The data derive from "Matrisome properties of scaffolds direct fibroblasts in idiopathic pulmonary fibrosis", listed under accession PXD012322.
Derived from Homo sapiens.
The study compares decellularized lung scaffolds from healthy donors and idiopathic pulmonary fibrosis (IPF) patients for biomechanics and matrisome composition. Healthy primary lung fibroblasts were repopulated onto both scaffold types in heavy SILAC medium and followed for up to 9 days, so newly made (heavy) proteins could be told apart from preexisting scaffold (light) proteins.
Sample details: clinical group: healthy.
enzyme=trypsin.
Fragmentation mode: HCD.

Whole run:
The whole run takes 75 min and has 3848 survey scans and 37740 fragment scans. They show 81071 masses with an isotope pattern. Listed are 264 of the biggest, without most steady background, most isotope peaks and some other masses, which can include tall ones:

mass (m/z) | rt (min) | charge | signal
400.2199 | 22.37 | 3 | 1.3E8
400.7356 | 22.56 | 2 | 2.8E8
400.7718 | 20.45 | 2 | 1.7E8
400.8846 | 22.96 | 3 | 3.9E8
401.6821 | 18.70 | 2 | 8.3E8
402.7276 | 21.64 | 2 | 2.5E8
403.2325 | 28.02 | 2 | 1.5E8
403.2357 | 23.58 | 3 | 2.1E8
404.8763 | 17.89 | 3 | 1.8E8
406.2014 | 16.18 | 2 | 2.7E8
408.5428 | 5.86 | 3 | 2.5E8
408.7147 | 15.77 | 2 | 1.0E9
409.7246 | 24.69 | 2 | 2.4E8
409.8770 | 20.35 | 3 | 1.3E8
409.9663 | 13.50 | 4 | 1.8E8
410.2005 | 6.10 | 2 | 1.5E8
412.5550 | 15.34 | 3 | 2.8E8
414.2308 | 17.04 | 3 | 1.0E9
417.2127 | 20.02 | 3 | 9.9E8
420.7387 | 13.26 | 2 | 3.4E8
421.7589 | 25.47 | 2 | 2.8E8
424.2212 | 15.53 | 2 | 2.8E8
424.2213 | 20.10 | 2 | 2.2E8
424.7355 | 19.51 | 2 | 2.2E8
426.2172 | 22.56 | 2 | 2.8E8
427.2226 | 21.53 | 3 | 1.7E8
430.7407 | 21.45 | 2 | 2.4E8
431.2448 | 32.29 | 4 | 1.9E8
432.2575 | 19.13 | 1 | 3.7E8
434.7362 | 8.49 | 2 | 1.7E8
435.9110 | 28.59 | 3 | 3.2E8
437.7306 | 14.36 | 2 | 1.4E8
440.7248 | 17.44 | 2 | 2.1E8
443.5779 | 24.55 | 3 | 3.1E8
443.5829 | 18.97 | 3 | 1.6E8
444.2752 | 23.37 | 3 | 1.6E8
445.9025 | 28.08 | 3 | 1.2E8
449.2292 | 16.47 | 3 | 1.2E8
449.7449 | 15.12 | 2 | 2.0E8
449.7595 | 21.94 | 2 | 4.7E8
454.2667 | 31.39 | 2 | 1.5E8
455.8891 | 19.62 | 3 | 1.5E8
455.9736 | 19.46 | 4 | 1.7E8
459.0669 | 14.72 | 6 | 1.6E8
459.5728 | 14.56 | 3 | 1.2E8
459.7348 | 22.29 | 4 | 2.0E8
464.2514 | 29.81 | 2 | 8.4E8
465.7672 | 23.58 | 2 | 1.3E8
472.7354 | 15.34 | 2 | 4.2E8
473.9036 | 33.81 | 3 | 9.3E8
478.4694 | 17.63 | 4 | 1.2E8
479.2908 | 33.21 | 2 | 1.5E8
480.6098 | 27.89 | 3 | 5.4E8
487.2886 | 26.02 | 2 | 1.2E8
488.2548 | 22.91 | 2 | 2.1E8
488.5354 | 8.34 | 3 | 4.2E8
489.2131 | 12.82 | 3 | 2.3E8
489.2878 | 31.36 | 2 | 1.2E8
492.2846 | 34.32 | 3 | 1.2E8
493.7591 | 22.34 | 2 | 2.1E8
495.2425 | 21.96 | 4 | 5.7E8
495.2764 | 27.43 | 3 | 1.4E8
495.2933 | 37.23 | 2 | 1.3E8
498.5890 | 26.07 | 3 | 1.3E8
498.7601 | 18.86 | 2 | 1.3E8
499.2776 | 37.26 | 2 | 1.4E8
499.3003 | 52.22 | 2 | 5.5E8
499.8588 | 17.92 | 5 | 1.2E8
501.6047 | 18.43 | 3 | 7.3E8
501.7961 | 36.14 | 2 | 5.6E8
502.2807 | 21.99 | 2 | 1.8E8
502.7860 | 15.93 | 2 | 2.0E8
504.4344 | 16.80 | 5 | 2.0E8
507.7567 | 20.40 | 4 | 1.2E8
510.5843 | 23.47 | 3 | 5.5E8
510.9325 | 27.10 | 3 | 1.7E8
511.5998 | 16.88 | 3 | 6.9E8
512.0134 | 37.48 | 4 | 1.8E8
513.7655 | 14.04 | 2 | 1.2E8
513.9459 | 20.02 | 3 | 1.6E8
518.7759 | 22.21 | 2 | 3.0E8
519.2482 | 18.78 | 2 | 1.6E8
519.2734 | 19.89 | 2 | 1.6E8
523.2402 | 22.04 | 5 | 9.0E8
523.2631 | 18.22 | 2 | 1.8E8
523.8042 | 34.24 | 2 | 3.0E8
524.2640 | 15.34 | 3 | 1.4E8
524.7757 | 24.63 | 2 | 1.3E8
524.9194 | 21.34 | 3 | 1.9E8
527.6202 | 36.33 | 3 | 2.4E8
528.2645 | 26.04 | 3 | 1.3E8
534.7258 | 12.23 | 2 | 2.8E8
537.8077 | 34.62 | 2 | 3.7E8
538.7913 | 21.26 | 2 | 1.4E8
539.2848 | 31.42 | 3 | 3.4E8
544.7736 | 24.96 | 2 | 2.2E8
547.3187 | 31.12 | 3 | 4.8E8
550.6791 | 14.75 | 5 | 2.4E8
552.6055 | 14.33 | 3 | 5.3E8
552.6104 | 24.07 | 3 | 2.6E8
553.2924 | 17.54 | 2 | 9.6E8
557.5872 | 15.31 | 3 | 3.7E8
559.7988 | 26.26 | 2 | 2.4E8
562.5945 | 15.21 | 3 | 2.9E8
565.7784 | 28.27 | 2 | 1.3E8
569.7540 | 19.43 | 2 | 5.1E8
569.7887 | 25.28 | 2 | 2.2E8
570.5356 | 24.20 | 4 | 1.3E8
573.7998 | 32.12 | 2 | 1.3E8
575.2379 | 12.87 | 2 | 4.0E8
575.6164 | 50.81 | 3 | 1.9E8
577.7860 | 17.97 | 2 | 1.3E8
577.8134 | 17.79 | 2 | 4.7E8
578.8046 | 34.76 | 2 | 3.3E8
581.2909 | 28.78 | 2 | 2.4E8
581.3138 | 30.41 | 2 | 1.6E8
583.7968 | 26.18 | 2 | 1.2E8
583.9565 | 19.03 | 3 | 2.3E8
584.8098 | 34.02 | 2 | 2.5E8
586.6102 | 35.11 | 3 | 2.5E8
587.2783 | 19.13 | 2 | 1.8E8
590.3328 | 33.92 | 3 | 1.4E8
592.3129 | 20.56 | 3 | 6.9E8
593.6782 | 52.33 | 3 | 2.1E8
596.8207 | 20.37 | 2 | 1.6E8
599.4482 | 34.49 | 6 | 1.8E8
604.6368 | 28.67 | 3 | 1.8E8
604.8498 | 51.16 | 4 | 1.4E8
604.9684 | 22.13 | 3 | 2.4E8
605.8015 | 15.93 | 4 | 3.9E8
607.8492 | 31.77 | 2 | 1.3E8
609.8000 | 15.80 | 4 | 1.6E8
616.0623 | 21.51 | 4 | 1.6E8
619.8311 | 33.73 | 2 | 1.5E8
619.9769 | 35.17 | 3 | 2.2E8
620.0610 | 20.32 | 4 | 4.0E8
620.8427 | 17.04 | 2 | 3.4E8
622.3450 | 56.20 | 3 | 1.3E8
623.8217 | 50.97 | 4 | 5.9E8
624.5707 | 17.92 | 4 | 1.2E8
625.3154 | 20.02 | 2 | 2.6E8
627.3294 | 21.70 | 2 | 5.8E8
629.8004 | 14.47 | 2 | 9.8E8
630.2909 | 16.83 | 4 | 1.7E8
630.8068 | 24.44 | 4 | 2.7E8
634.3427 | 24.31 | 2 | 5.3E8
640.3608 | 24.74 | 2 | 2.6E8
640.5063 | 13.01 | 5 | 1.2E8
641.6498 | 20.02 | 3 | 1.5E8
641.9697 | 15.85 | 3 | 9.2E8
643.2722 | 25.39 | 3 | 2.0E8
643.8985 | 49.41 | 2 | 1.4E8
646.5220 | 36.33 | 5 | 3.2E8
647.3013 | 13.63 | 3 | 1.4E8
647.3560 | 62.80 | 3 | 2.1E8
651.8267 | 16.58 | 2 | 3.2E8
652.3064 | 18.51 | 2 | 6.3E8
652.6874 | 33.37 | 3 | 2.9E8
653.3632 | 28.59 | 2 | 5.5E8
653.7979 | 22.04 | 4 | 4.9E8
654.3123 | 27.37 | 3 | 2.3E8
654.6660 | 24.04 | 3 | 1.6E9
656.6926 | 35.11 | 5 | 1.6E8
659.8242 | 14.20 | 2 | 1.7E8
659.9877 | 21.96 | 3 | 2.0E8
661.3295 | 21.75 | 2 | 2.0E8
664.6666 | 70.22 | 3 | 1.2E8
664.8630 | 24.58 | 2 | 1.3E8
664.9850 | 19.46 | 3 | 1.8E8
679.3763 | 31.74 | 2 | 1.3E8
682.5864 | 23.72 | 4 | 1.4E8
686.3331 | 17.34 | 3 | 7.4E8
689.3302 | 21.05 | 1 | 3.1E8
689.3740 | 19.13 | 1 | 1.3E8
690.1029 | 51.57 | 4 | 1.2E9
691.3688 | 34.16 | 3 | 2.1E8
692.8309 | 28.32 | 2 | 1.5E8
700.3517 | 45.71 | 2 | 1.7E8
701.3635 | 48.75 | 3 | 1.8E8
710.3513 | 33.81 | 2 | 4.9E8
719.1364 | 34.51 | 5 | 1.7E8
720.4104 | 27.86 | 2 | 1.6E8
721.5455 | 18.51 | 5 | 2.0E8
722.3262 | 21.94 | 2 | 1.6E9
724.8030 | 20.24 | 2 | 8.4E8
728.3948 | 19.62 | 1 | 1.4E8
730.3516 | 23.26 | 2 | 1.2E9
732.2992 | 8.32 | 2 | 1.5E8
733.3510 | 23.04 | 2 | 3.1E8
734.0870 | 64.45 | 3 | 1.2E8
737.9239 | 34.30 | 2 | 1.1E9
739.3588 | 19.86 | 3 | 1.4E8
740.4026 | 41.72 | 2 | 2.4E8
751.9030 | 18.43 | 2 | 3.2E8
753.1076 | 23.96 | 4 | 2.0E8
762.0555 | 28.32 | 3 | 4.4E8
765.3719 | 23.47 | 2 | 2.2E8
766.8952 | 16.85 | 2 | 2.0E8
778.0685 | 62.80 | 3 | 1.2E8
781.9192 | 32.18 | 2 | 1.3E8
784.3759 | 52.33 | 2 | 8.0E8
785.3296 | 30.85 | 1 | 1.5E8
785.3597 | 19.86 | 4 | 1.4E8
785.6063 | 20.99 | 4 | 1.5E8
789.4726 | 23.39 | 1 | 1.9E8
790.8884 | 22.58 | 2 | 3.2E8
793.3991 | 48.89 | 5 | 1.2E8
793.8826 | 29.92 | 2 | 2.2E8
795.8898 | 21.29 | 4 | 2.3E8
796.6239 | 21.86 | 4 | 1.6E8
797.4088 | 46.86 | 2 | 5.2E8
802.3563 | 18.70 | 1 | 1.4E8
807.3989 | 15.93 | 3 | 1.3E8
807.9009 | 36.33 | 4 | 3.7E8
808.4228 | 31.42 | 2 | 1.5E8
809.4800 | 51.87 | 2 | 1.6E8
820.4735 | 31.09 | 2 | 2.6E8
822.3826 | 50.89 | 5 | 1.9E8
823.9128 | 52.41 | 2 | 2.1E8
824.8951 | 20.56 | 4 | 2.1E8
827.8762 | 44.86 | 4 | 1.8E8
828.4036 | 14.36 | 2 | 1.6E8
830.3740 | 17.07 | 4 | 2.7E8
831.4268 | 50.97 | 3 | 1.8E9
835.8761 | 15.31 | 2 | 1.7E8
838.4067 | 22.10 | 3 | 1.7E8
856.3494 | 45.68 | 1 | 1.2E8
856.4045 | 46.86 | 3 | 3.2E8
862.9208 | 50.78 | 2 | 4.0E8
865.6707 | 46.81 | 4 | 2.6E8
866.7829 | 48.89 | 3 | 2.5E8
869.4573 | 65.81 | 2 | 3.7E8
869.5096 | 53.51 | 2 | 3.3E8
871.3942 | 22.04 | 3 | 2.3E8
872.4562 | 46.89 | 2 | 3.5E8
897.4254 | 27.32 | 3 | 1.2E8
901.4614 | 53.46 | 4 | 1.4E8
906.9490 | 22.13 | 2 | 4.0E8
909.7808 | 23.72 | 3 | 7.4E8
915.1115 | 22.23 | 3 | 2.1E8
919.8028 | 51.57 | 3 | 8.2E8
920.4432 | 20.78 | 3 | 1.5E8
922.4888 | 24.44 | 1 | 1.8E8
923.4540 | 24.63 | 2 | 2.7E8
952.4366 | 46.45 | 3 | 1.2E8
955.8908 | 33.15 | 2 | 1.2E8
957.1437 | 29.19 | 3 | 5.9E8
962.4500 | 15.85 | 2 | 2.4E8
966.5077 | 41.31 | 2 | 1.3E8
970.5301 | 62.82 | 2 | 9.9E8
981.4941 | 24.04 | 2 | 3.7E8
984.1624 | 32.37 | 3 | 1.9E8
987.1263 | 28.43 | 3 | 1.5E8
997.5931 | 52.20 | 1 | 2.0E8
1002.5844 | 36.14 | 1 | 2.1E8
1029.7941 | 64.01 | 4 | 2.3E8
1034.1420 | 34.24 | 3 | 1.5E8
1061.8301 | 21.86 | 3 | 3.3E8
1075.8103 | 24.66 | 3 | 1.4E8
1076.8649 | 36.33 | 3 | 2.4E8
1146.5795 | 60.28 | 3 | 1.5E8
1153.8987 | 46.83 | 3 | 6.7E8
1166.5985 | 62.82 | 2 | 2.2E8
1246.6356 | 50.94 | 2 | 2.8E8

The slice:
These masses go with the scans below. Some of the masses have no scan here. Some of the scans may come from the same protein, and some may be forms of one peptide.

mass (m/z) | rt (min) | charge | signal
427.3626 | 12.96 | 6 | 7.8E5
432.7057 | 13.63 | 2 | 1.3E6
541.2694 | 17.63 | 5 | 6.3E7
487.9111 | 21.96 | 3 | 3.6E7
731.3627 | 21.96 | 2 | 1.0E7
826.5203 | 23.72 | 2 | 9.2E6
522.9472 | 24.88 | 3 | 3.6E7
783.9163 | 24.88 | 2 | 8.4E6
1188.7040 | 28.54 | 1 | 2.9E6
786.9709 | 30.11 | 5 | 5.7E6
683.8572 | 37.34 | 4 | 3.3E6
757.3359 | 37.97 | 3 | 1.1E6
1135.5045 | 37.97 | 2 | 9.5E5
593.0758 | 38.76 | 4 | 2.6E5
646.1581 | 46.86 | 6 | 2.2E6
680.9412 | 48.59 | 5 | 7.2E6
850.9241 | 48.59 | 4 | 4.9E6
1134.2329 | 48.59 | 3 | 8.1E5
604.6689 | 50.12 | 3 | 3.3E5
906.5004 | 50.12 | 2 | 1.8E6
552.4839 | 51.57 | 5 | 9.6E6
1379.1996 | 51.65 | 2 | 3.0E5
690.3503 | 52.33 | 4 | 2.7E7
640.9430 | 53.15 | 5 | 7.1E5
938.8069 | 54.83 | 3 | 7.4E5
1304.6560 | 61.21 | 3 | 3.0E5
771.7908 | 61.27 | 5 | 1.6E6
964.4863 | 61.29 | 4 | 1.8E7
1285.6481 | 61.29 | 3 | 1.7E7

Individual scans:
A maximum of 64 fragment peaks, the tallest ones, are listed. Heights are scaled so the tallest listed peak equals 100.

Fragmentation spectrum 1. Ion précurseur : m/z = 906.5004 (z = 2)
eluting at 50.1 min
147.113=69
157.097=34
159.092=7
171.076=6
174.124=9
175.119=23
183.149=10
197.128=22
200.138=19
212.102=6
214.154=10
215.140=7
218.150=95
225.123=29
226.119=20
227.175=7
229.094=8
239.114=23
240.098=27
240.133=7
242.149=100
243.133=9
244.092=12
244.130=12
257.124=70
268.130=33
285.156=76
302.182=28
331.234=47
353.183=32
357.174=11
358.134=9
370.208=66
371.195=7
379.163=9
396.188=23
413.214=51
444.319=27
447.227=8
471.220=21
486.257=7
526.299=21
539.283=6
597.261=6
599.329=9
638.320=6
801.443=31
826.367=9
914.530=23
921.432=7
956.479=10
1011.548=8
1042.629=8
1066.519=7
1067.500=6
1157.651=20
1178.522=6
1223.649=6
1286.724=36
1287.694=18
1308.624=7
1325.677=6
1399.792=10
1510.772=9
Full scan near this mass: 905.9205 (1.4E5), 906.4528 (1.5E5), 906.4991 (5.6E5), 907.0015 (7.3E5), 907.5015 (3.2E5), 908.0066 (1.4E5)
Matches:
1. (+43.01)-LQQLEDKLNNELLAK (confidence 90%)
Fragment matches: y1 at 147.113; y2 at 218.150; y3 at 331.234; y4 at 444.319; y7 at 801.443; y8 at 914.530; y9 at 1042.629; y10 at 1157.651; b1 at 157.097; b2 at 285.156; b3 at 413.214; b4 at 526.299; b8 at 1011.548; y2-H2O at 200.138; b2-NH3 at 268.130; b3-NH3 at 396.188; b5-NH3 at 638.320; internal QL-CO at 214.154; internal LE-CO at 215.140; internal LE-H2O at 225.123; internal LL at 227.175; internal NN at 229.094; internal QL at 242.149; internal LE at 243.133; internal NE at 244.092; internal DK at 244.130; internal QQ at 257.124; internal QLE-H2O at 353.183; internal NEL at 357.174; internal NNE at 358.134; internal QQL at 370.208; internal QLE at 371.195; internal LNNE at 471.220; internal LEDK at 486.257

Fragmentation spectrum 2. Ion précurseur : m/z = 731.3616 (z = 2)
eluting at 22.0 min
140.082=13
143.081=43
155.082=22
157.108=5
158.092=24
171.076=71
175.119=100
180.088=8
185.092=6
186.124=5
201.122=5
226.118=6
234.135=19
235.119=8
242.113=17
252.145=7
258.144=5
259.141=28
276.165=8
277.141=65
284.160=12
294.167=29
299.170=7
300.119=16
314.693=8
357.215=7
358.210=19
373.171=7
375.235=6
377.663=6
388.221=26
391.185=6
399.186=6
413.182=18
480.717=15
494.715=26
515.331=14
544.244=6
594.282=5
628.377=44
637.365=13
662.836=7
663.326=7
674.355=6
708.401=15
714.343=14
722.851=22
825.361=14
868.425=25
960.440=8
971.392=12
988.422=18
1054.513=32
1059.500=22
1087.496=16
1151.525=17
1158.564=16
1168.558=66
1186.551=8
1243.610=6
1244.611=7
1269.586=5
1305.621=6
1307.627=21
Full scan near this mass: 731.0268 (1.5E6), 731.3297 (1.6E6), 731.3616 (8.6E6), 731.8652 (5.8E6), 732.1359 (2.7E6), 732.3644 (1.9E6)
Matches:
1. HRNWC(+57.02)AYVVTR (confidence 99%)
Fragment matches: y1 at 175.119; y2 at 276.165; y3 at 375.235; y5 at 637.365; y6 at 708.401; y7 at 868.425; y8 at 1054.513; y9 at 1168.558; y10++ at 662.836; b2 at 294.167; b4 at 594.282; b5++ at 377.663; b6 at 825.361; b6++ at 413.182; b7 at 988.422; b7++ at 494.715; b8 at 1087.496; b8++ at 544.244; b9 at 1186.551; y1-H2O at 157.108; y1-NH3 at 158.092; y2-NH3 at 259.141; y3-NH3 at 358.210; y9-NH3 at 1151.525; y10-NH3 at 1307.627; b2-NH3 at 277.141; b3-NH3 at 391.185; b7-NH3 at 971.392; b10-H2O at 1269.586; a8 at 1059.500; a9 at 1158.564; precursor-NH3++ at 722.851; internal VT at 201.122

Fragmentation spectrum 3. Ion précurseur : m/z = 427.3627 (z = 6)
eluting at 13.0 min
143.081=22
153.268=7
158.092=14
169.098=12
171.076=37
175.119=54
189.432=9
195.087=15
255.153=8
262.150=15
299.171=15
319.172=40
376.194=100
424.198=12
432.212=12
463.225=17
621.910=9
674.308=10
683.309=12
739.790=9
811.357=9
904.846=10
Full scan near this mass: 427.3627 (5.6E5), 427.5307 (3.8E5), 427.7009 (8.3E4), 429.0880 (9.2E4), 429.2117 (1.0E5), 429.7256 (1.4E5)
Matches:
1. VSTHDQELGHLNN(+0.98)HHGGSSSSGGSR picked at isotope +1 (confidence 25%)
2. VSTHDQELGHLN(+0.98)NHHGGSSSSGGSR picked at isotope +1 (confidence 25%)
3. VSTHDQ(+0.98)ELGHLNNHHGGSSSSGGSR picked at isotope +1 (confidence 5%)
Fragment matches, taking the likeliest candidate: y1 at 175.119; y2 at 262.150; y3 at 319.172; y4 at 376.194; y5 at 463.225; y1-NH3 at 158.092; b2-H2O at 169.098; precursor-H2O^6 at 424.198; internal GH at 195.087

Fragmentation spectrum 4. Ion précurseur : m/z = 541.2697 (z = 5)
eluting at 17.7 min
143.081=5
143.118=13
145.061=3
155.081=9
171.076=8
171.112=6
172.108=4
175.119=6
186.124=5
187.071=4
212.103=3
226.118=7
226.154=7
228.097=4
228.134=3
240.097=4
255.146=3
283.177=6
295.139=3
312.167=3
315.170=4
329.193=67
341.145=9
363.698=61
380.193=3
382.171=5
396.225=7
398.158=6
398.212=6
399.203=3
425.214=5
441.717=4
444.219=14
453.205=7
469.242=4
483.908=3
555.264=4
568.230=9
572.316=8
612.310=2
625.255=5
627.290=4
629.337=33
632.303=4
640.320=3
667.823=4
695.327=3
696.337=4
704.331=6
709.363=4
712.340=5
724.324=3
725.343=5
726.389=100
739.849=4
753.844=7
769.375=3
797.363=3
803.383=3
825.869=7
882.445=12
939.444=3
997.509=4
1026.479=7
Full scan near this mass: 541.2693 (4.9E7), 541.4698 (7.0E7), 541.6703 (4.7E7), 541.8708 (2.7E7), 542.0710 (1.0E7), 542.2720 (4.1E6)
Matches:
1. DGVERC(+57.02)SC(+57.02)PLLPPRGPGAGPGVGGPSR (confidence 60%)
Fragment matches: y1 at 175.119; y6 at 572.316; y7 at 629.337; y7++ at 315.170; y8 at 726.389; y8++ at 363.698; y4-H2O at 398.212; y7-NH3 at 612.310; y8-NH3 at 709.363; a2 at 145.061; internal GP at 155.081; internal GPG at 212.103; internal PGA at 226.118; internal PGAGP at 380.193

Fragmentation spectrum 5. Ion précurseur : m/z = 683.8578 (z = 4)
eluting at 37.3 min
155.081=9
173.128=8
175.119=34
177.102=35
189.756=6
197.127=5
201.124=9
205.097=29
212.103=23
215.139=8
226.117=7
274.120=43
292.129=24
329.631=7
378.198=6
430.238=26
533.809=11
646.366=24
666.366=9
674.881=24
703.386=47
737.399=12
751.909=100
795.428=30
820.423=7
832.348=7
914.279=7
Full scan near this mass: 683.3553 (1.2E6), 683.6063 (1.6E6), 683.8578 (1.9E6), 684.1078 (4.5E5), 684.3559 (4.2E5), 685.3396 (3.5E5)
Matches:
1. GFSLYTGSSGALSPGGPQAQIAPRPASR picked at isotope +2 (confidence 90%)
Fragment matches: y1 at 175.119; y4 at 430.238; y10++ at 533.809; y12++ at 646.366; y13++ at 674.881; y14++ at 703.386; y15++ at 751.909; y16++ at 795.428; b2 at 205.097; b3 at 292.129; y6-NH3 at 666.366; y7-NH3 at 737.399; b3-H2O at 274.120; a2 at 177.102; internal PG at 155.081; internal SL-CO at 173.128; internal SL at 201.124; internal PGG at 212.103; internal PQ at 226.117

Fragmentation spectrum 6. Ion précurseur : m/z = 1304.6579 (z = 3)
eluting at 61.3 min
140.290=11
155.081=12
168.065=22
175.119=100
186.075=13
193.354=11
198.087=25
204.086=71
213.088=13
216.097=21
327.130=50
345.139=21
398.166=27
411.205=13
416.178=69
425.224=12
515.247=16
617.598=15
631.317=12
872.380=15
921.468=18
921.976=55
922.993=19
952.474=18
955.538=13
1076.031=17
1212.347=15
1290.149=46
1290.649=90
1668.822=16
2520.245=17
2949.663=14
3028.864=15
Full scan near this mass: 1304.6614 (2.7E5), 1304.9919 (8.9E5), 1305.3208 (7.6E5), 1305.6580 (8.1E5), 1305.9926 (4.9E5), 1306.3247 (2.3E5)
Matches:
1. (+57.02)-GTEAVGSTFLEAIPMSLPPDVEFNRPFLC(+57.02)ILYDR (confidence 40%)
Fragment matches: y1 at 175.119; y7 at 952.474; y14++ at 921.468; y17++ at 1076.031; y21++ at 1290.149; b2 at 216.097; b3 at 345.139; b4 at 416.178; b5 at 515.247; y6-H2O++ at 411.205; b2-H2O at 198.087; b3-H2O at 327.130; b4-H2O at 398.166; internal PD at 213.088; y21++ 13C at 1290.649

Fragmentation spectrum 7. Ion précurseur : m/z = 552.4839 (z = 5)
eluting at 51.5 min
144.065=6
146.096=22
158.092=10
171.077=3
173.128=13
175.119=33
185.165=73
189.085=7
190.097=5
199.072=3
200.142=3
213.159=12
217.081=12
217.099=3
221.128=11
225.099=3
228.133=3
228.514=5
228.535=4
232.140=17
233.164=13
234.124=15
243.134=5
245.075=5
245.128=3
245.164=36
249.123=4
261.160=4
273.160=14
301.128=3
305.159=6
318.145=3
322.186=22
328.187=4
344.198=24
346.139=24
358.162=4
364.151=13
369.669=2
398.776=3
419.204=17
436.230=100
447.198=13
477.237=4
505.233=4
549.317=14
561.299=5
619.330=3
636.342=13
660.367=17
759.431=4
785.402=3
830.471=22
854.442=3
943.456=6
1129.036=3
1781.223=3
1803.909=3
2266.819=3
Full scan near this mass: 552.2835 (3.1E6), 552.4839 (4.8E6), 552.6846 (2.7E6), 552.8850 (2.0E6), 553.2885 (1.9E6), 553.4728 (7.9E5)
Matches:
1. LVDTFLEDVKNLYHSEAFSINFR picked at isotope +1 (confidence 85%)
Fragment matches: y1 at 175.119; y2 at 322.186; y3 at 436.230; y4 at 549.317; y5 at 636.342; y7 at 854.442; b2 at 213.159; b3 at 328.187; y1-NH3 at 158.092; y2-NH3 at 305.159; y3-NH3 at 419.204; a2 at 185.165; internal DT-CO at 189.085; internal DT-H2O at 199.072; internal DT at 217.081; internal TF-CO at 221.128; internal HS at 225.099; internal NL at 228.133; internal FL-CO at 233.164; internal LE at 243.134; internal ED at 245.075; internal TF at 249.123; internal FL at 261.160; internal YH at 301.128; internal DTF-H2O at 346.139; internal LED at 358.162; internal DTF at 364.151; internal DTFL at 477.237

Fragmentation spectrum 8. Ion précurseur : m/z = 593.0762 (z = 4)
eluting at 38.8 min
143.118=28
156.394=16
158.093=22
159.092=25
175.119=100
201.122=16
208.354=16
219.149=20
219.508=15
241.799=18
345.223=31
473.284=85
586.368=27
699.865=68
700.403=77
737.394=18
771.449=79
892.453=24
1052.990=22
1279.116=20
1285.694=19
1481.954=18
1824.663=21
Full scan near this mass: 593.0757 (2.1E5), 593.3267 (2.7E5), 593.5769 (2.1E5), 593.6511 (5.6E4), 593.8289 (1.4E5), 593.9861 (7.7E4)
Matches:
1. LGRLEGVC(+57.02)ERLDTVAGGLQGLR (confidence 90%)
Fragment matches: y1 at 175.119; y3 at 345.223; y4 at 473.284; y5 at 586.368; y7 at 700.403; y8 at 771.449; b12++ at 699.865; b17++ at 892.453; y1-NH3 at 158.093; a2 at 143.118; internal TV at 201.122

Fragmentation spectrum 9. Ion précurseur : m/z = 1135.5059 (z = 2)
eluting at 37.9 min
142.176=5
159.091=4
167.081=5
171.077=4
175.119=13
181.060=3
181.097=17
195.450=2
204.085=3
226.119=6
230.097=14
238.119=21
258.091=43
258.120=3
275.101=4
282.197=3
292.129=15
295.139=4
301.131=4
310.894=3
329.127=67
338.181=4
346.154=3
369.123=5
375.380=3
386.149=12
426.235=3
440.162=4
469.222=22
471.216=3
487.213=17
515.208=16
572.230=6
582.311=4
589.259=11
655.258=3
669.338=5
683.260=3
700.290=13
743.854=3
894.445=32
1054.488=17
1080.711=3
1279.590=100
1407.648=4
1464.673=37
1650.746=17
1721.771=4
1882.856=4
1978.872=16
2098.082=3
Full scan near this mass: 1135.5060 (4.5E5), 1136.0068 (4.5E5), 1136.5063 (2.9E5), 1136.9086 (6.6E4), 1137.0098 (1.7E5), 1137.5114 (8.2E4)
Matches:
1. YQPC(+57.02)AWGQPQC(+57.02)PQSIMYR (confidence 99%)
Fragment matches: y1 at 175.119; y2 at 338.181; y3 at 469.222; y4 at 582.311; y5 at 669.338; y7 at 894.445; y8 at 1054.488; y10 at 1279.590; y11 at 1407.648; y12 at 1464.673; y13 at 1650.746; y14 at 1721.771; y16 at 1978.872; b2 at 292.129; b2-NH3 at 275.101; internal QP at 226.119; internal PC(+57.02)-CO at 230.097; internal PC(+57.02) at 258.091; internal PC(+57.02)A at 329.127; internal QPC(+57.02) at 386.149; internal PQSI at 426.235; internal PC(+57.02)AW at 515.208; internal PC(+57.02)AWG at 572.230; internal PC(+57.02)AWGQ at 700.290; immonium W at 159.091

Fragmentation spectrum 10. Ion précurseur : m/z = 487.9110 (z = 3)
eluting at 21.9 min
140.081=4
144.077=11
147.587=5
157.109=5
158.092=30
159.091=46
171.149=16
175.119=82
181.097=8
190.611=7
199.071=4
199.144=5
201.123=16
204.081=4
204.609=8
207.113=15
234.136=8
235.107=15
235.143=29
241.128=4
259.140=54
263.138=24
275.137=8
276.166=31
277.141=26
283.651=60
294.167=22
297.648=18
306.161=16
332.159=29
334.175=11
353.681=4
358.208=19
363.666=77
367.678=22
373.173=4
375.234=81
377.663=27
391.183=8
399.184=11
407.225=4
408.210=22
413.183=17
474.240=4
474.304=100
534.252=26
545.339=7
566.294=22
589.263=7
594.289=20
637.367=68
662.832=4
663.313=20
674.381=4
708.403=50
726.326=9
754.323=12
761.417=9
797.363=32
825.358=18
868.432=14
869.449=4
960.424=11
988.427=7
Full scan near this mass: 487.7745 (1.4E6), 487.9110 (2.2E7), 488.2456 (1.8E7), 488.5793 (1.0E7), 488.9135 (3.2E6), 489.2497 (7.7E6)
Same neutral mass as scan 2, at another charge and at about the same time. Shared peaks include that scan's b7, y1, y2, y3, y5, y6, y7 and y10++.
Matches:
1. HRNWC(+57.02)AYVVTR (confidence 99%)
Fragment matches: y1 at 175.119; y2 at 276.166; y3 at 375.234; y4 at 474.304; y5 at 637.367; y6 at 708.403; y7 at 868.432; y10++ at 662.832; b2 at 294.167; b2++ at 147.587; b3 at 408.210; b3++ at 204.609; b4 at 594.289; b4++ at 297.648; b5 at 754.323; b5++ at 377.663; b6 at 825.358; b6++ at 413.183; b7 at 988.427; y1-H2O at 157.109; y1-NH3 at 158.092; y2-NH3 at 259.140; y3-NH3 at 358.208; b2-NH3 at 277.141; b3-NH3 at 391.183; a4 at 566.294; a5 at 726.326; a6 at 797.363; a7 at 960.424; internal VV-CO at 171.149; internal VV at 199.144; internal VT at 201.123; internal AY-CO at 207.113; internal AY at 235.107; internal YV-CO at 235.143; internal YV at 263.138; internal AYV at 334.175; immonium W at 159.091

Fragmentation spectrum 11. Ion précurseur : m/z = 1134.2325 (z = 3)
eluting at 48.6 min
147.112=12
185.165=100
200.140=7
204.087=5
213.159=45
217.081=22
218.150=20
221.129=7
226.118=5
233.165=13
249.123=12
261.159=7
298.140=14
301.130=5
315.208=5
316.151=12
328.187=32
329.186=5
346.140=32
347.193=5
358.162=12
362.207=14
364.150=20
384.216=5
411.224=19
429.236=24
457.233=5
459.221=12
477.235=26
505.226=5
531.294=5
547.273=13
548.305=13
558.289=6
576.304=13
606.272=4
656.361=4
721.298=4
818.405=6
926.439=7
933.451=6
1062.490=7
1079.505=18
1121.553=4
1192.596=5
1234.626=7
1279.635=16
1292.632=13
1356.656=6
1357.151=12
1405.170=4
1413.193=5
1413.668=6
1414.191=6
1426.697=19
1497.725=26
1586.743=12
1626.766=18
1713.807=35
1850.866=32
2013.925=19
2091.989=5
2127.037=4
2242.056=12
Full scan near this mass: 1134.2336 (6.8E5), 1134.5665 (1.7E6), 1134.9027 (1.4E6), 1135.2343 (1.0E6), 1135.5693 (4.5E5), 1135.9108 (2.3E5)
Matches:
1. LVDTFLEDVKNLYHSEAFSINFRDAEEAK (confidence 99%)
Fragment matches: y1 at 147.112; y2 at 218.150; y3 at 347.193; y5 at 547.273; y7 at 818.405; y9 at 1079.505; y10 at 1192.596; y11 at 1279.635; y12 at 1426.697; y13 at 1497.725; y14 at 1626.766; y15 at 1713.807; y16 at 1850.866; y17 at 2013.925; y18 at 2127.037; y21++ at 1234.626; y23++ at 1356.656; y24++ at 1413.193; b2 at 213.159; b3 at 328.187; b4 at 429.236; b5 at 576.304; b8 at 933.451; y2-H2O at 200.140; y3-H2O at 329.186; y9-NH3 at 1062.490; b4-H2O at 411.224; b5-H2O at 558.289; a2 at 185.165; a5 at 548.305; internal DT at 217.081; internal TF-CO at 221.129; internal FL-CO at 233.165; internal TF at 249.123; internal FL at 261.159; internal VDT-H2O at 298.140; internal YH at 301.130; internal VDT at 316.151; internal DTF-H2O at 346.140; internal LED at 358.162; internal TFL at 362.207; internal DTF at 364.150; internal LEDV at 457.233; internal DTFL at 477.235; internal FLED at 505.226; y23++ 13C at 1357.151

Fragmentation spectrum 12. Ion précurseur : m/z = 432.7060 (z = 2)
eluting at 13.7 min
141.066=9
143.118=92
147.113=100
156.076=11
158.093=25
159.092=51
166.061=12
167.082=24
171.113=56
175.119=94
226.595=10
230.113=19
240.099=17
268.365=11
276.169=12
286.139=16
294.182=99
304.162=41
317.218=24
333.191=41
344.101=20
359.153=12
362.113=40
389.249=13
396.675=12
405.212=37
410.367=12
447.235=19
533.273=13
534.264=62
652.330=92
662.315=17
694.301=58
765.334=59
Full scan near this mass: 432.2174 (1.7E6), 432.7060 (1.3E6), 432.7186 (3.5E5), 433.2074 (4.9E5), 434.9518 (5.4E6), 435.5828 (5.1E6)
Matches:
1. VAC(+57.02)SNWK (confidence 99%)
Fragment matches: y1 at 147.113; y2 at 333.191; y3 at 447.235; y4 at 534.264; y5 at 694.301; y6 at 765.334; b2 at 171.113; a2 at 143.118; internal C(+57.02)SN-H2O at 344.101; internal C(+57.02)SN at 362.113; immonium W at 159.092

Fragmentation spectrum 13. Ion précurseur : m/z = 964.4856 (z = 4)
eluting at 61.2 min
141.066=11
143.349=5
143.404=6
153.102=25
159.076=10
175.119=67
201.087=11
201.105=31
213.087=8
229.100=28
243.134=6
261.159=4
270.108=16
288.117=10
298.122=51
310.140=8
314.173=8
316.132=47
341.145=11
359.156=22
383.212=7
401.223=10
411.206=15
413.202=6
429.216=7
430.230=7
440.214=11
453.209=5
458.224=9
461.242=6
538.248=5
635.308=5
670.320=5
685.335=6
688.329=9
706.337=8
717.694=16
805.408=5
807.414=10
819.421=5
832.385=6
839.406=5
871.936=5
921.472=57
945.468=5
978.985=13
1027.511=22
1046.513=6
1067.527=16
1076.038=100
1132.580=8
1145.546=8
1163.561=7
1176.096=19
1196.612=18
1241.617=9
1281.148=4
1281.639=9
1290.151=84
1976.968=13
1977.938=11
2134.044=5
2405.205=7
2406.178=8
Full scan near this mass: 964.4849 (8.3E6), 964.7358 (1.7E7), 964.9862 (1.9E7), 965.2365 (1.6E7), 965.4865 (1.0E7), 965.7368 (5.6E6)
Matches:
1. GTEAVGSTFLEAIPMSLPPDVEFNRPFLC(+57.02)ILYDR (confidence 99%)
Fragment matches: y1 at 175.119; y3 at 453.209; y6 at 839.406; y9 at 1196.612; y12++ at 807.414; y13++ at 871.936; y14++ at 921.472; y15++ at 978.985; y16++ at 1027.511; y17++ at 1076.038; y17+++ at 717.694; y18++ at 1132.580; y19++ at 1176.096; y20++ at 1241.617; y21++ at 1290.151; b2 at 159.076; b3 at 288.117; b4 at 359.156; b5 at 458.224; b12 at 1163.561; y6-H2O++ at 411.206; y17-NH3 at 2134.044; y17-NH3++ at 1067.527; y21-H2O++ at 1281.148; y21-NH3++ at 1281.639; b2-H2O at 141.066; b3-H2O at 270.108; b4-H2O at 341.145; b5-H2O at 440.214; b9-H2O at 832.385; b10-H2O at 945.468; b12-H2O at 1145.546; a5 at 430.230; internal EA at 201.087; internal PM-CO at 201.105; internal PD at 213.087; internal PM at 229.100; internal LE at 243.134; internal FL at 261.159; internal PMS-H2O at 298.122; internal PPD at 310.140; internal LEA at 314.173; internal PMS at 316.132; internal IPMS at 429.216; internal FLEA at 461.242; internal PPDVE at 538.248

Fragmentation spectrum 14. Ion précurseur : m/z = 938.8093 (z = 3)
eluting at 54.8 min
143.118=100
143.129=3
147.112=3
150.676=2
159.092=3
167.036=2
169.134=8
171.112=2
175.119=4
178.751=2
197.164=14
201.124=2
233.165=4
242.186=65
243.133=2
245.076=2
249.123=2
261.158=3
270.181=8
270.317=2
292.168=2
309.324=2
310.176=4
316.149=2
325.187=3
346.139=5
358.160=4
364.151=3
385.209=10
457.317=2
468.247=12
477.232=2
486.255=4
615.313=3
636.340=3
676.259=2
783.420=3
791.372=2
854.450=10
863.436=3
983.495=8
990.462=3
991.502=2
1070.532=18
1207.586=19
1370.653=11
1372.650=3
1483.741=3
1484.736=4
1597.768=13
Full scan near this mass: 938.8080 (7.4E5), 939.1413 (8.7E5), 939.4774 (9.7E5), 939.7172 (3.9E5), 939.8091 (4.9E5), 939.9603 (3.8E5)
Matches:
1. (+57.02)-LVDTFLEDVKNLYHSEAFSINFR (confidence 90%)
Fragment matches: y1 at 175.119; y5 at 636.340; y6 at 783.420; y7 at 854.450; y8 at 983.495; y9 at 1070.532; y10 at 1207.586; y11 at 1370.653; y12 at 1483.741; y13 at 1597.768; y14++ at 863.436; b1 at 171.112; b2 at 270.181; b3 at 385.209; b4 at 486.255; b8 at 990.462; b4-H2O at 468.247; b5-H2O at 615.313; a1 at 143.118; a2 at 242.186; internal SI at 201.124; internal FL-CO at 233.165; internal LE at 243.133; internal ED at 245.076; internal TF at 249.123; internal FL at 261.158; internal VDT at 316.149; internal DTF-H2O at 346.139; internal LED at 358.160; internal DTF at 364.151; internal DTFL at 477.232; y12 13C at 1484.736

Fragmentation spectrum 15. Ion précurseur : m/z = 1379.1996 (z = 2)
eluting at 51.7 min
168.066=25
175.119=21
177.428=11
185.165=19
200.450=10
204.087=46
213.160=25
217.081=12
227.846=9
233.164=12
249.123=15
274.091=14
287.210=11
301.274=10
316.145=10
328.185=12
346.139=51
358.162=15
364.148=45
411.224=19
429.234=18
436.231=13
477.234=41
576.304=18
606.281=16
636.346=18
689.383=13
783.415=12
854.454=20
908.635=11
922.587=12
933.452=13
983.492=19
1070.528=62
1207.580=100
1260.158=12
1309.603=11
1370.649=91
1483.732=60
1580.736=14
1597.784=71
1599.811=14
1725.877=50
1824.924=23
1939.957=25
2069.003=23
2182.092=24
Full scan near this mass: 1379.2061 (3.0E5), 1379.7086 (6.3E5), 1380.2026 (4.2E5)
Compared with scan 14, this peptide measures about 57.02 Da lighter. Shared peaks include that scan's y6, y7, y8, y9, y10, y11, y12 and y13. Moved by the same mass: scan 14's b2 to 213.160, b3 to 328.185, b4 to 429.234, b8 to 933.452.
Matches:
1. LVDTFLEDVKNLYHSEAFSINFR (confidence 99%)
Fragment matches: y1 at 175.119; y3 at 436.231; y5 at 636.346; y6 at 783.415; y7 at 854.454; y8 at 983.492; y9 at 1070.528; y10 at 1207.580; y11 at 1370.649; y12 at 1483.732; y13 at 1597.784; y14 at 1725.877; y15 at 1824.924; y16 at 1939.957; y17 at 2069.003; y18 at 2182.092; b2 at 213.160; b3 at 328.185; b4 at 429.234; b5 at 576.304; b6 at 689.383; b8 at 933.452; y13-NH3 at 1580.736; b4-H2O at 411.224; a2 at 185.165; internal DT at 217.081; internal TF at 249.123; internal DTF-H2O at 346.139; internal LED at 358.162; internal DTF at 364.148; internal DTFL at 477.234

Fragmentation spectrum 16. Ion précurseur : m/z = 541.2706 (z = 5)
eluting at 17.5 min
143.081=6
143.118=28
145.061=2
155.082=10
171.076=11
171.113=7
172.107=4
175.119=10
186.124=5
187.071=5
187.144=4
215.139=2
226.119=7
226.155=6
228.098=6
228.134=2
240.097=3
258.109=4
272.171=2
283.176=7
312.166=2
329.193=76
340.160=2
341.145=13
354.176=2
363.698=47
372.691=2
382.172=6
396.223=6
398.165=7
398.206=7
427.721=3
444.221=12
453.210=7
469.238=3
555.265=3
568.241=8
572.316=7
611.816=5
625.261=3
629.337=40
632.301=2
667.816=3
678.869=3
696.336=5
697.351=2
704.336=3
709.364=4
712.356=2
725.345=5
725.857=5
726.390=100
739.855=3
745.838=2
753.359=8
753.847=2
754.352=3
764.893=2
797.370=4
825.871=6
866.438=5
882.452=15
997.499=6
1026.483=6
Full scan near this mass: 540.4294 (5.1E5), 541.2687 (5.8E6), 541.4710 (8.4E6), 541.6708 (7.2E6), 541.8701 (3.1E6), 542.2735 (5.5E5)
Matches:
1. DGVERC(+57.02)SC(+57.02)PLLPPRGPGAGPGVGGPSR (confidence 60%)
Fragment matches: y1 at 175.119; y6 at 572.316; y7 at 629.337; y8 at 726.390; y8++ at 363.698; y8-NH3 at 709.364; a2 at 145.061; internal PGA at 226.119

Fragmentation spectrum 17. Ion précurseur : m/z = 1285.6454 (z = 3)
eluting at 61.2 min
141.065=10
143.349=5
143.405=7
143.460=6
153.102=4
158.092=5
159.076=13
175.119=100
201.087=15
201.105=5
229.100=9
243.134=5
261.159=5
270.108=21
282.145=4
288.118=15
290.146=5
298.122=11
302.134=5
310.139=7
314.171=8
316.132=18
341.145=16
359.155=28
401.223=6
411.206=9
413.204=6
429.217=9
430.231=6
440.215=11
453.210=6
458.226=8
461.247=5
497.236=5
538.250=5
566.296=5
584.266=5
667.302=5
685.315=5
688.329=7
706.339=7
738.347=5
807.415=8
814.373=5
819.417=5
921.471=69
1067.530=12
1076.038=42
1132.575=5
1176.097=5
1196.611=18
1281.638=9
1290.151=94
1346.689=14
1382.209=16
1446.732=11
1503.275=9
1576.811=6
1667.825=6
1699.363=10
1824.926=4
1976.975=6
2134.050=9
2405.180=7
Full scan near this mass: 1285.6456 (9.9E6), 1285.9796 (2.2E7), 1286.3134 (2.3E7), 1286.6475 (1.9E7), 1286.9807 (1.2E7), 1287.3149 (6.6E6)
The same neutral mass as scan 13, in a different charge state and at about the same time. Shared peaks include that scan's y3, y9, y12++, y14++, y17++, y18++, y19++ and y21++.
Matches:
1. GTEAVGSTFLEAIPMSLPPDVEFNRPFLC(+57.02)ILYDR (confidence 99%)
Fragment matches: y1 at 175.119; y2 at 290.146; y3 at 453.210; y4 at 566.296; y9 at 1196.611; y12++ at 807.415; y14++ at 921.471; y17++ at 1076.038; y18++ at 1132.575; y19++ at 1176.097; y21++ at 1290.151; y22++ at 1346.689; y23++ at 1382.209; y24++ at 1446.732; y25++ at 1503.275; y26++ at 1576.811; y29++ at 1699.363; b2 at 159.076; b3 at 288.118; b4 at 359.155; b5 at 458.226; y1-NH3 at 158.092; y6-H2O++ at 411.206; y14-NH3 at 1824.926; y17-NH3 at 2134.050; y17-NH3++ at 1067.530; y21-NH3++ at 1281.638; b2-H2O at 141.065; b3-H2O at 270.108; b4-H2O at 341.145; b5-H2O at 440.215; b6-H2O at 497.236; b7-H2O at 584.266; b8-H2O at 685.315; a5 at 430.231; internal EA at 201.087; internal PM-CO at 201.105; internal PM at 229.100; internal LE at 243.134; internal FL at 261.159; internal PMS-H2O at 298.122; internal TEA at 302.134; internal PPD at 310.139; internal LEA at 314.171; internal PMS at 316.132; internal IPMS at 429.217; internal PPDVE at 538.250

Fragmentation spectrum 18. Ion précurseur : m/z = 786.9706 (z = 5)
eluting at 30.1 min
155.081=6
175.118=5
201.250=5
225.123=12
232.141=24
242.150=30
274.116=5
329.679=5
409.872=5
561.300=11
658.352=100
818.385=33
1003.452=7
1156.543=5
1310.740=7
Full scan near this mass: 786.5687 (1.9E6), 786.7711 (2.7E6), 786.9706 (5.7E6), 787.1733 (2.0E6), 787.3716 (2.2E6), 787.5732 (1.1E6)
Matches:
1. LQQEATEHATESEERFRGLEEGQAQAGQC(+57.02)PSLEGR picked at isotope +2 (confidence 60%)
Fragment matches: y1 at 175.118; y2 at 232.141; y5 at 561.300; y6 at 658.352; y6++ at 329.679; y7 at 818.385; y9 at 1003.452; b2 at 242.150; b2-NH3 at 225.123

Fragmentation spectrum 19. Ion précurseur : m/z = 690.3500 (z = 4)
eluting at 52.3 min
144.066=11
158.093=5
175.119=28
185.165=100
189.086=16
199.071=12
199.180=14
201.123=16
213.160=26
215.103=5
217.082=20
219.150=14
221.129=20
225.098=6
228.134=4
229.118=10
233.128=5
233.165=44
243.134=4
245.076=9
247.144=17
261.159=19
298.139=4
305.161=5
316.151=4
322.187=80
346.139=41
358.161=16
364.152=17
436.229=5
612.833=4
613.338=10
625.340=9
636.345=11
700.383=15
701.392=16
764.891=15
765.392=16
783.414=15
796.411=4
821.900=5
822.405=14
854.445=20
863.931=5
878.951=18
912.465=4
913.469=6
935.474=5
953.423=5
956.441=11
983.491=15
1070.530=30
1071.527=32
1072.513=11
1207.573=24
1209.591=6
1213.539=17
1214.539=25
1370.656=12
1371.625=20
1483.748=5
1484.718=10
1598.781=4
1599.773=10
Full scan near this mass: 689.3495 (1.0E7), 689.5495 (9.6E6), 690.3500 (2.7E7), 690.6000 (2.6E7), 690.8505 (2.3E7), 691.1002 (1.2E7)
Compared with scan 15, the neutral mass is about 0.99 Da heavier. The peaks in common include scan 15's y5, y6, y7, y8, y9, y10, y11 and y12. Shifted by that mass: scan 15's y13 to 1598.781.
Matches:
1. LVDTFLEDVKN(+0.98)LYHSEAFSINFR (confidence 80%)
Fragment matches: y1 at 175.119; y2 at 322.187; y3 at 436.229; y5 at 636.345; y6 at 783.414; y7 at 854.445; y8 at 983.491; y9 at 1070.530; y10 at 1207.573; y11 at 1370.656; y12 at 1483.748; y13 at 1598.781; y14++ at 863.931; y15++ at 913.469; b2 at 213.160; y1-NH3 at 158.093; y2-NH3 at 305.161; y6-H2O at 765.392; a2 at 185.165; internal DT-CO at 189.086; internal DT-H2O at 199.071; internal SI at 201.123; internal VD at 215.103; internal DT at 217.082; internal HS at 225.098; internal IN at 228.134; internal N(+0.98)L at 229.118; internal FL-CO at 233.165; internal LE at 243.134; internal ED at 245.076; internal FL at 261.159; internal VDT-H2O at 298.139; internal VDT at 316.151; internal DTF-H2O at 346.139; internal LED at 358.161; internal DTF at 364.152; y9 13C at 1071.527

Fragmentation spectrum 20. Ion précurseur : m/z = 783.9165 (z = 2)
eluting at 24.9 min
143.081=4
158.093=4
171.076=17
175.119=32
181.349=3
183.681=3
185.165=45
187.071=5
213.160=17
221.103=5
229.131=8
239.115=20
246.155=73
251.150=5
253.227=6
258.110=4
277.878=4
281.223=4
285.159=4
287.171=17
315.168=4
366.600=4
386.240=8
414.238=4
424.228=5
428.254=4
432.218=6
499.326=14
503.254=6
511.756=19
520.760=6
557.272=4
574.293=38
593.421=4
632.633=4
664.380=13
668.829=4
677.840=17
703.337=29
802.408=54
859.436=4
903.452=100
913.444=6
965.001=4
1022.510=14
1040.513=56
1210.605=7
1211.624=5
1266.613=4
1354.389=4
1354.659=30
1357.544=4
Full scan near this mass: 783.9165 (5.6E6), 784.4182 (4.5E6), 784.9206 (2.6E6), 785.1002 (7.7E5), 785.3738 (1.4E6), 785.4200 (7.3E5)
Matches:
1. LVGSGLHTVEAAGEAR (confidence 99%)
Fragment matches: y1 at 175.119; y2 at 246.155; y4 at 432.218; y5 at 503.254; y6 at 574.293; y7 at 703.337; y8 at 802.408; y9 at 903.452; y10 at 1040.513; y10++ at 520.760; y12 at 1210.605; y14 at 1354.659; y14++ at 677.840; b2 at 213.160; b5 at 414.238; b7 at 664.380; y1-NH3 at 158.093; y2-NH3 at 229.131; y6-NH3 at 557.272; y10-H2O at 1022.510; y10-H2O++ at 511.756; y14-H2O++ at 668.829; a2 at 185.165; a5 at 386.240; internal AA at 143.081; internal GE at 187.071; internal HT-H2O at 221.103; internal HT at 239.115; internal LH at 251.150; internal AGE at 258.110; internal GSGL at 315.168

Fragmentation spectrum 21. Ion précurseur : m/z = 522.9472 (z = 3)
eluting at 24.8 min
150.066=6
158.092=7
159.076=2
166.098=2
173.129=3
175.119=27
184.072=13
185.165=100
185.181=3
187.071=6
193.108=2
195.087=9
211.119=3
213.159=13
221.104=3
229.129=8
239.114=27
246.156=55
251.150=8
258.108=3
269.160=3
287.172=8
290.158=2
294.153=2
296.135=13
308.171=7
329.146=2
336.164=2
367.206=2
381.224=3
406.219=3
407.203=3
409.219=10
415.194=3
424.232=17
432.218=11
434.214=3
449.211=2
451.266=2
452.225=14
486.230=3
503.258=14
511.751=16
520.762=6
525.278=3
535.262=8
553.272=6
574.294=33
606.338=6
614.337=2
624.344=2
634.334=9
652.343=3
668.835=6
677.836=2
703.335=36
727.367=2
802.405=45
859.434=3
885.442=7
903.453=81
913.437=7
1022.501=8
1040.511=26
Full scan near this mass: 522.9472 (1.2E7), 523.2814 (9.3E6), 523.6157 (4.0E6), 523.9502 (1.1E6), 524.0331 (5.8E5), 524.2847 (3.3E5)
The same neutral mass as scan 20, at another charge and at about the same time. Recurring here: that scan's y5, y6, y7, y8, y9, y10, y10++ and y14++.
Matches:
1. LVGSGLHTVEAAGEAR (confidence 99%)
Fragment matches: y1 at 175.119; y2 at 246.156; y4 at 432.218; y5 at 503.258; y6 at 574.294; y7 at 703.335; y8 at 802.405; y9 at 903.453; y9++ at 452.225; y10 at 1040.511; y10++ at 520.762; y14++ at 677.836; y15++ at 727.367; b2 at 213.159; y1-NH3 at 158.092; y2-NH3 at 229.129; y4-NH3 at 415.194; y5-NH3 at 486.230; y9-H2O at 885.442; y10-H2O at 1022.501; y10-H2O++ at 511.751; y14-H2O++ at 668.835; b14-H2O++ at 652.343; a2 at 185.165; internal GE-CO at 159.076; internal GE at 187.071; internal HT-CO at 211.119; internal HT-H2O at 221.104; internal HT at 239.114; internal LH at 251.150; internal AGE at 258.108; internal GLH at 308.171; internal EAAG at 329.146; internal GLHT at 409.219; internal LHTV at 451.266

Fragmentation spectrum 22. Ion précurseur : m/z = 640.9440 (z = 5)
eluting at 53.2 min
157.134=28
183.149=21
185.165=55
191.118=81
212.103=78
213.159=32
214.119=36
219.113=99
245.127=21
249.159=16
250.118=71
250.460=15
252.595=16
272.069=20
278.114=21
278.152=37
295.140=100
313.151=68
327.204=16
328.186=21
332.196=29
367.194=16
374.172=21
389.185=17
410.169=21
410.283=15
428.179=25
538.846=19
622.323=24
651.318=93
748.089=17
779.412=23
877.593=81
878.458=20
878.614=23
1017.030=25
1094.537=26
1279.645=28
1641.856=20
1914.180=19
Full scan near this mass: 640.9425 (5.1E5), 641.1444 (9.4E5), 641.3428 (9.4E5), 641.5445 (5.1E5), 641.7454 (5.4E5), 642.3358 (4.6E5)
Matches:
1. VLDPNTVFALVNYISFKGKWEKPFEMK (confidence 90%)
Fragment matches: y2 at 278.152; y5 at 651.318; y6 at 779.412; y8 at 1094.537; y10 at 1279.645; y13 at 1641.856; b2 at 213.159; b3 at 328.186; y3-H2O at 389.185; b6-H2O at 622.323; a2 at 185.165; internal PNT-H2O at 295.140; internal PNT at 313.151; internal LVN at 327.204; internal FAL at 332.196; internal PFE at 374.172; internal DPNT at 428.179

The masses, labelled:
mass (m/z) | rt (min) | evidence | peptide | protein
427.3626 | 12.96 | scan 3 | VSTHDQELGHLNN(+0.98)HHGGSSSSGGSR picked at isotope +1 (only a guess) | EMILIN1, if the peptide is right
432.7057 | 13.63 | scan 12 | VAC(+57.02)SNWK | CHST14
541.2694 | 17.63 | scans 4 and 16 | DGVERC(+57.02)SC(+57.02)PLLPPRGPGAGPGVGGPSR (uncertain) | EMILIN1, if the peptide is right
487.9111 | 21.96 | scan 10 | HRNWC(+57.02)AYVVTR | EMILIN1
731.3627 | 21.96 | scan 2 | HRNWC(+57.02)AYVVTR | EMILIN1
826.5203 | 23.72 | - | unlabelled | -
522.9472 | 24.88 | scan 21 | LVGSGLHTVEAAGEAR | EMILIN1
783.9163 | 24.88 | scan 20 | LVGSGLHTVEAAGEAR | EMILIN1
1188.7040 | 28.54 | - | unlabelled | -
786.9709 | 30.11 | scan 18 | LQQEATEHATESEERFRGLEEGQAQAGQC(+57.02)PSLEGR picked at isotope +2 (uncertain) | EMILIN1, if the peptide is right
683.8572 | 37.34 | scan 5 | GFSLYTGSSGALSPGGPQAQIAPRPASR picked at isotope +2 | EMILIN1
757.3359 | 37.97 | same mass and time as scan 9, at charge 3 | YQPC(+57.02)AWGQPQC(+57.02)PQSIMYR | EMILIN1
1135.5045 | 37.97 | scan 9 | YQPC(+57.02)AWGQPQC(+57.02)PQSIMYR | EMILIN1
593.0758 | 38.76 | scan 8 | LGRLEGVC(+57.02)ERLDTVAGGLQGLR | EMILIN1
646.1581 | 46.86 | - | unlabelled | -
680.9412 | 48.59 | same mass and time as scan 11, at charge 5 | LVDTFLEDVKNLYHSEAFSINFRDAEEAK | SERPINA1 of Bos taurus, a contaminant
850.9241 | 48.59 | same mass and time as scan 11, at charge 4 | LVDTFLEDVKNLYHSEAFSINFRDAEEAK | SERPINA1 of Bos taurus, a contaminant
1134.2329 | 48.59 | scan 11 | LVDTFLEDVKNLYHSEAFSINFRDAEEAK | SERPINA1 of Bos taurus, a contaminant
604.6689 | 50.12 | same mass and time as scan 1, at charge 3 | (+43.01)-LQQLEDKLNNELLAK | SERPINA1 of Bos taurus, a contaminant
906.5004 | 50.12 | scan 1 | (+43.01)-LQQLEDKLNNELLAK | SERPINA1 of Bos taurus, a contaminant
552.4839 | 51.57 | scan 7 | LVDTFLEDVKNLYHSEAFSINFR picked at isotope +1 | SERPINA1 of Bos taurus, a contaminant
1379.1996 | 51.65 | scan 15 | LVDTFLEDVKNLYHSEAFSINFR | SERPINA1 of Bos taurus, a contaminant
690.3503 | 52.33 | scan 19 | LVDTFLEDVKN(+0.98)LYHSEAFSINFR (uncertain) | SERPINA1 of Bos taurus, a contaminant, if the peptide is right
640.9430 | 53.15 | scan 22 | VLDPNTVFALVNYISFKGKWEKPFEMK | SERPINA1 of Bos taurus, a contaminant
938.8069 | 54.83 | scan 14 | (+57.02)-LVDTFLEDVKNLYHSEAFSINFR | SERPINA1 of Bos taurus, a contaminant
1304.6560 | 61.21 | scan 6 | (+57.02)-GTEAVGSTFLEAIPMSLPPDVEFNRPFLC(+57.02)ILYDR (only a guess) | SERPINA1 of Bos taurus, a contaminant, if the peptide is right
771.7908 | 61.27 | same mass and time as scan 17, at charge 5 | GTEAVGSTFLEAIPMSLPPDVEFNRPFLC(+57.02)ILYDR | SERPINA1 of Bos taurus, a contaminant
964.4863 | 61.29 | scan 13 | GTEAVGSTFLEAIPMSLPPDVEFNRPFLC(+57.02)ILYDR | SERPINA1 of Bos taurus, a contaminant
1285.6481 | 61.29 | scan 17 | GTEAVGSTFLEAIPMSLPPDVEFNRPFLC(+57.02)ILYDR | SERPINA1 of Bos taurus, a contaminant

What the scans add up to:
- Scans 1, 7, 11, 13, 14, 15, 17 and 22: 5 peptides of Alpha-1-antiproteinase (SERPINA1, P34955, Bos taurus), a common contaminant. These scans cover residues 148-176, 197-223, 282-296 and 366-399 of its 416 residues. Scans 6 and 19 may belong here too.
- Scans 2, 5, 8, 9, 10, 20 and 21: 5 peptides of EMILIN-1 (EMILIN1, Q9Y6C2). These scans cover residues 28-66, 82-99, 513-528 and 727-748 of its 1016 residues. Scans 3, 4, 16 and 18 may belong here too.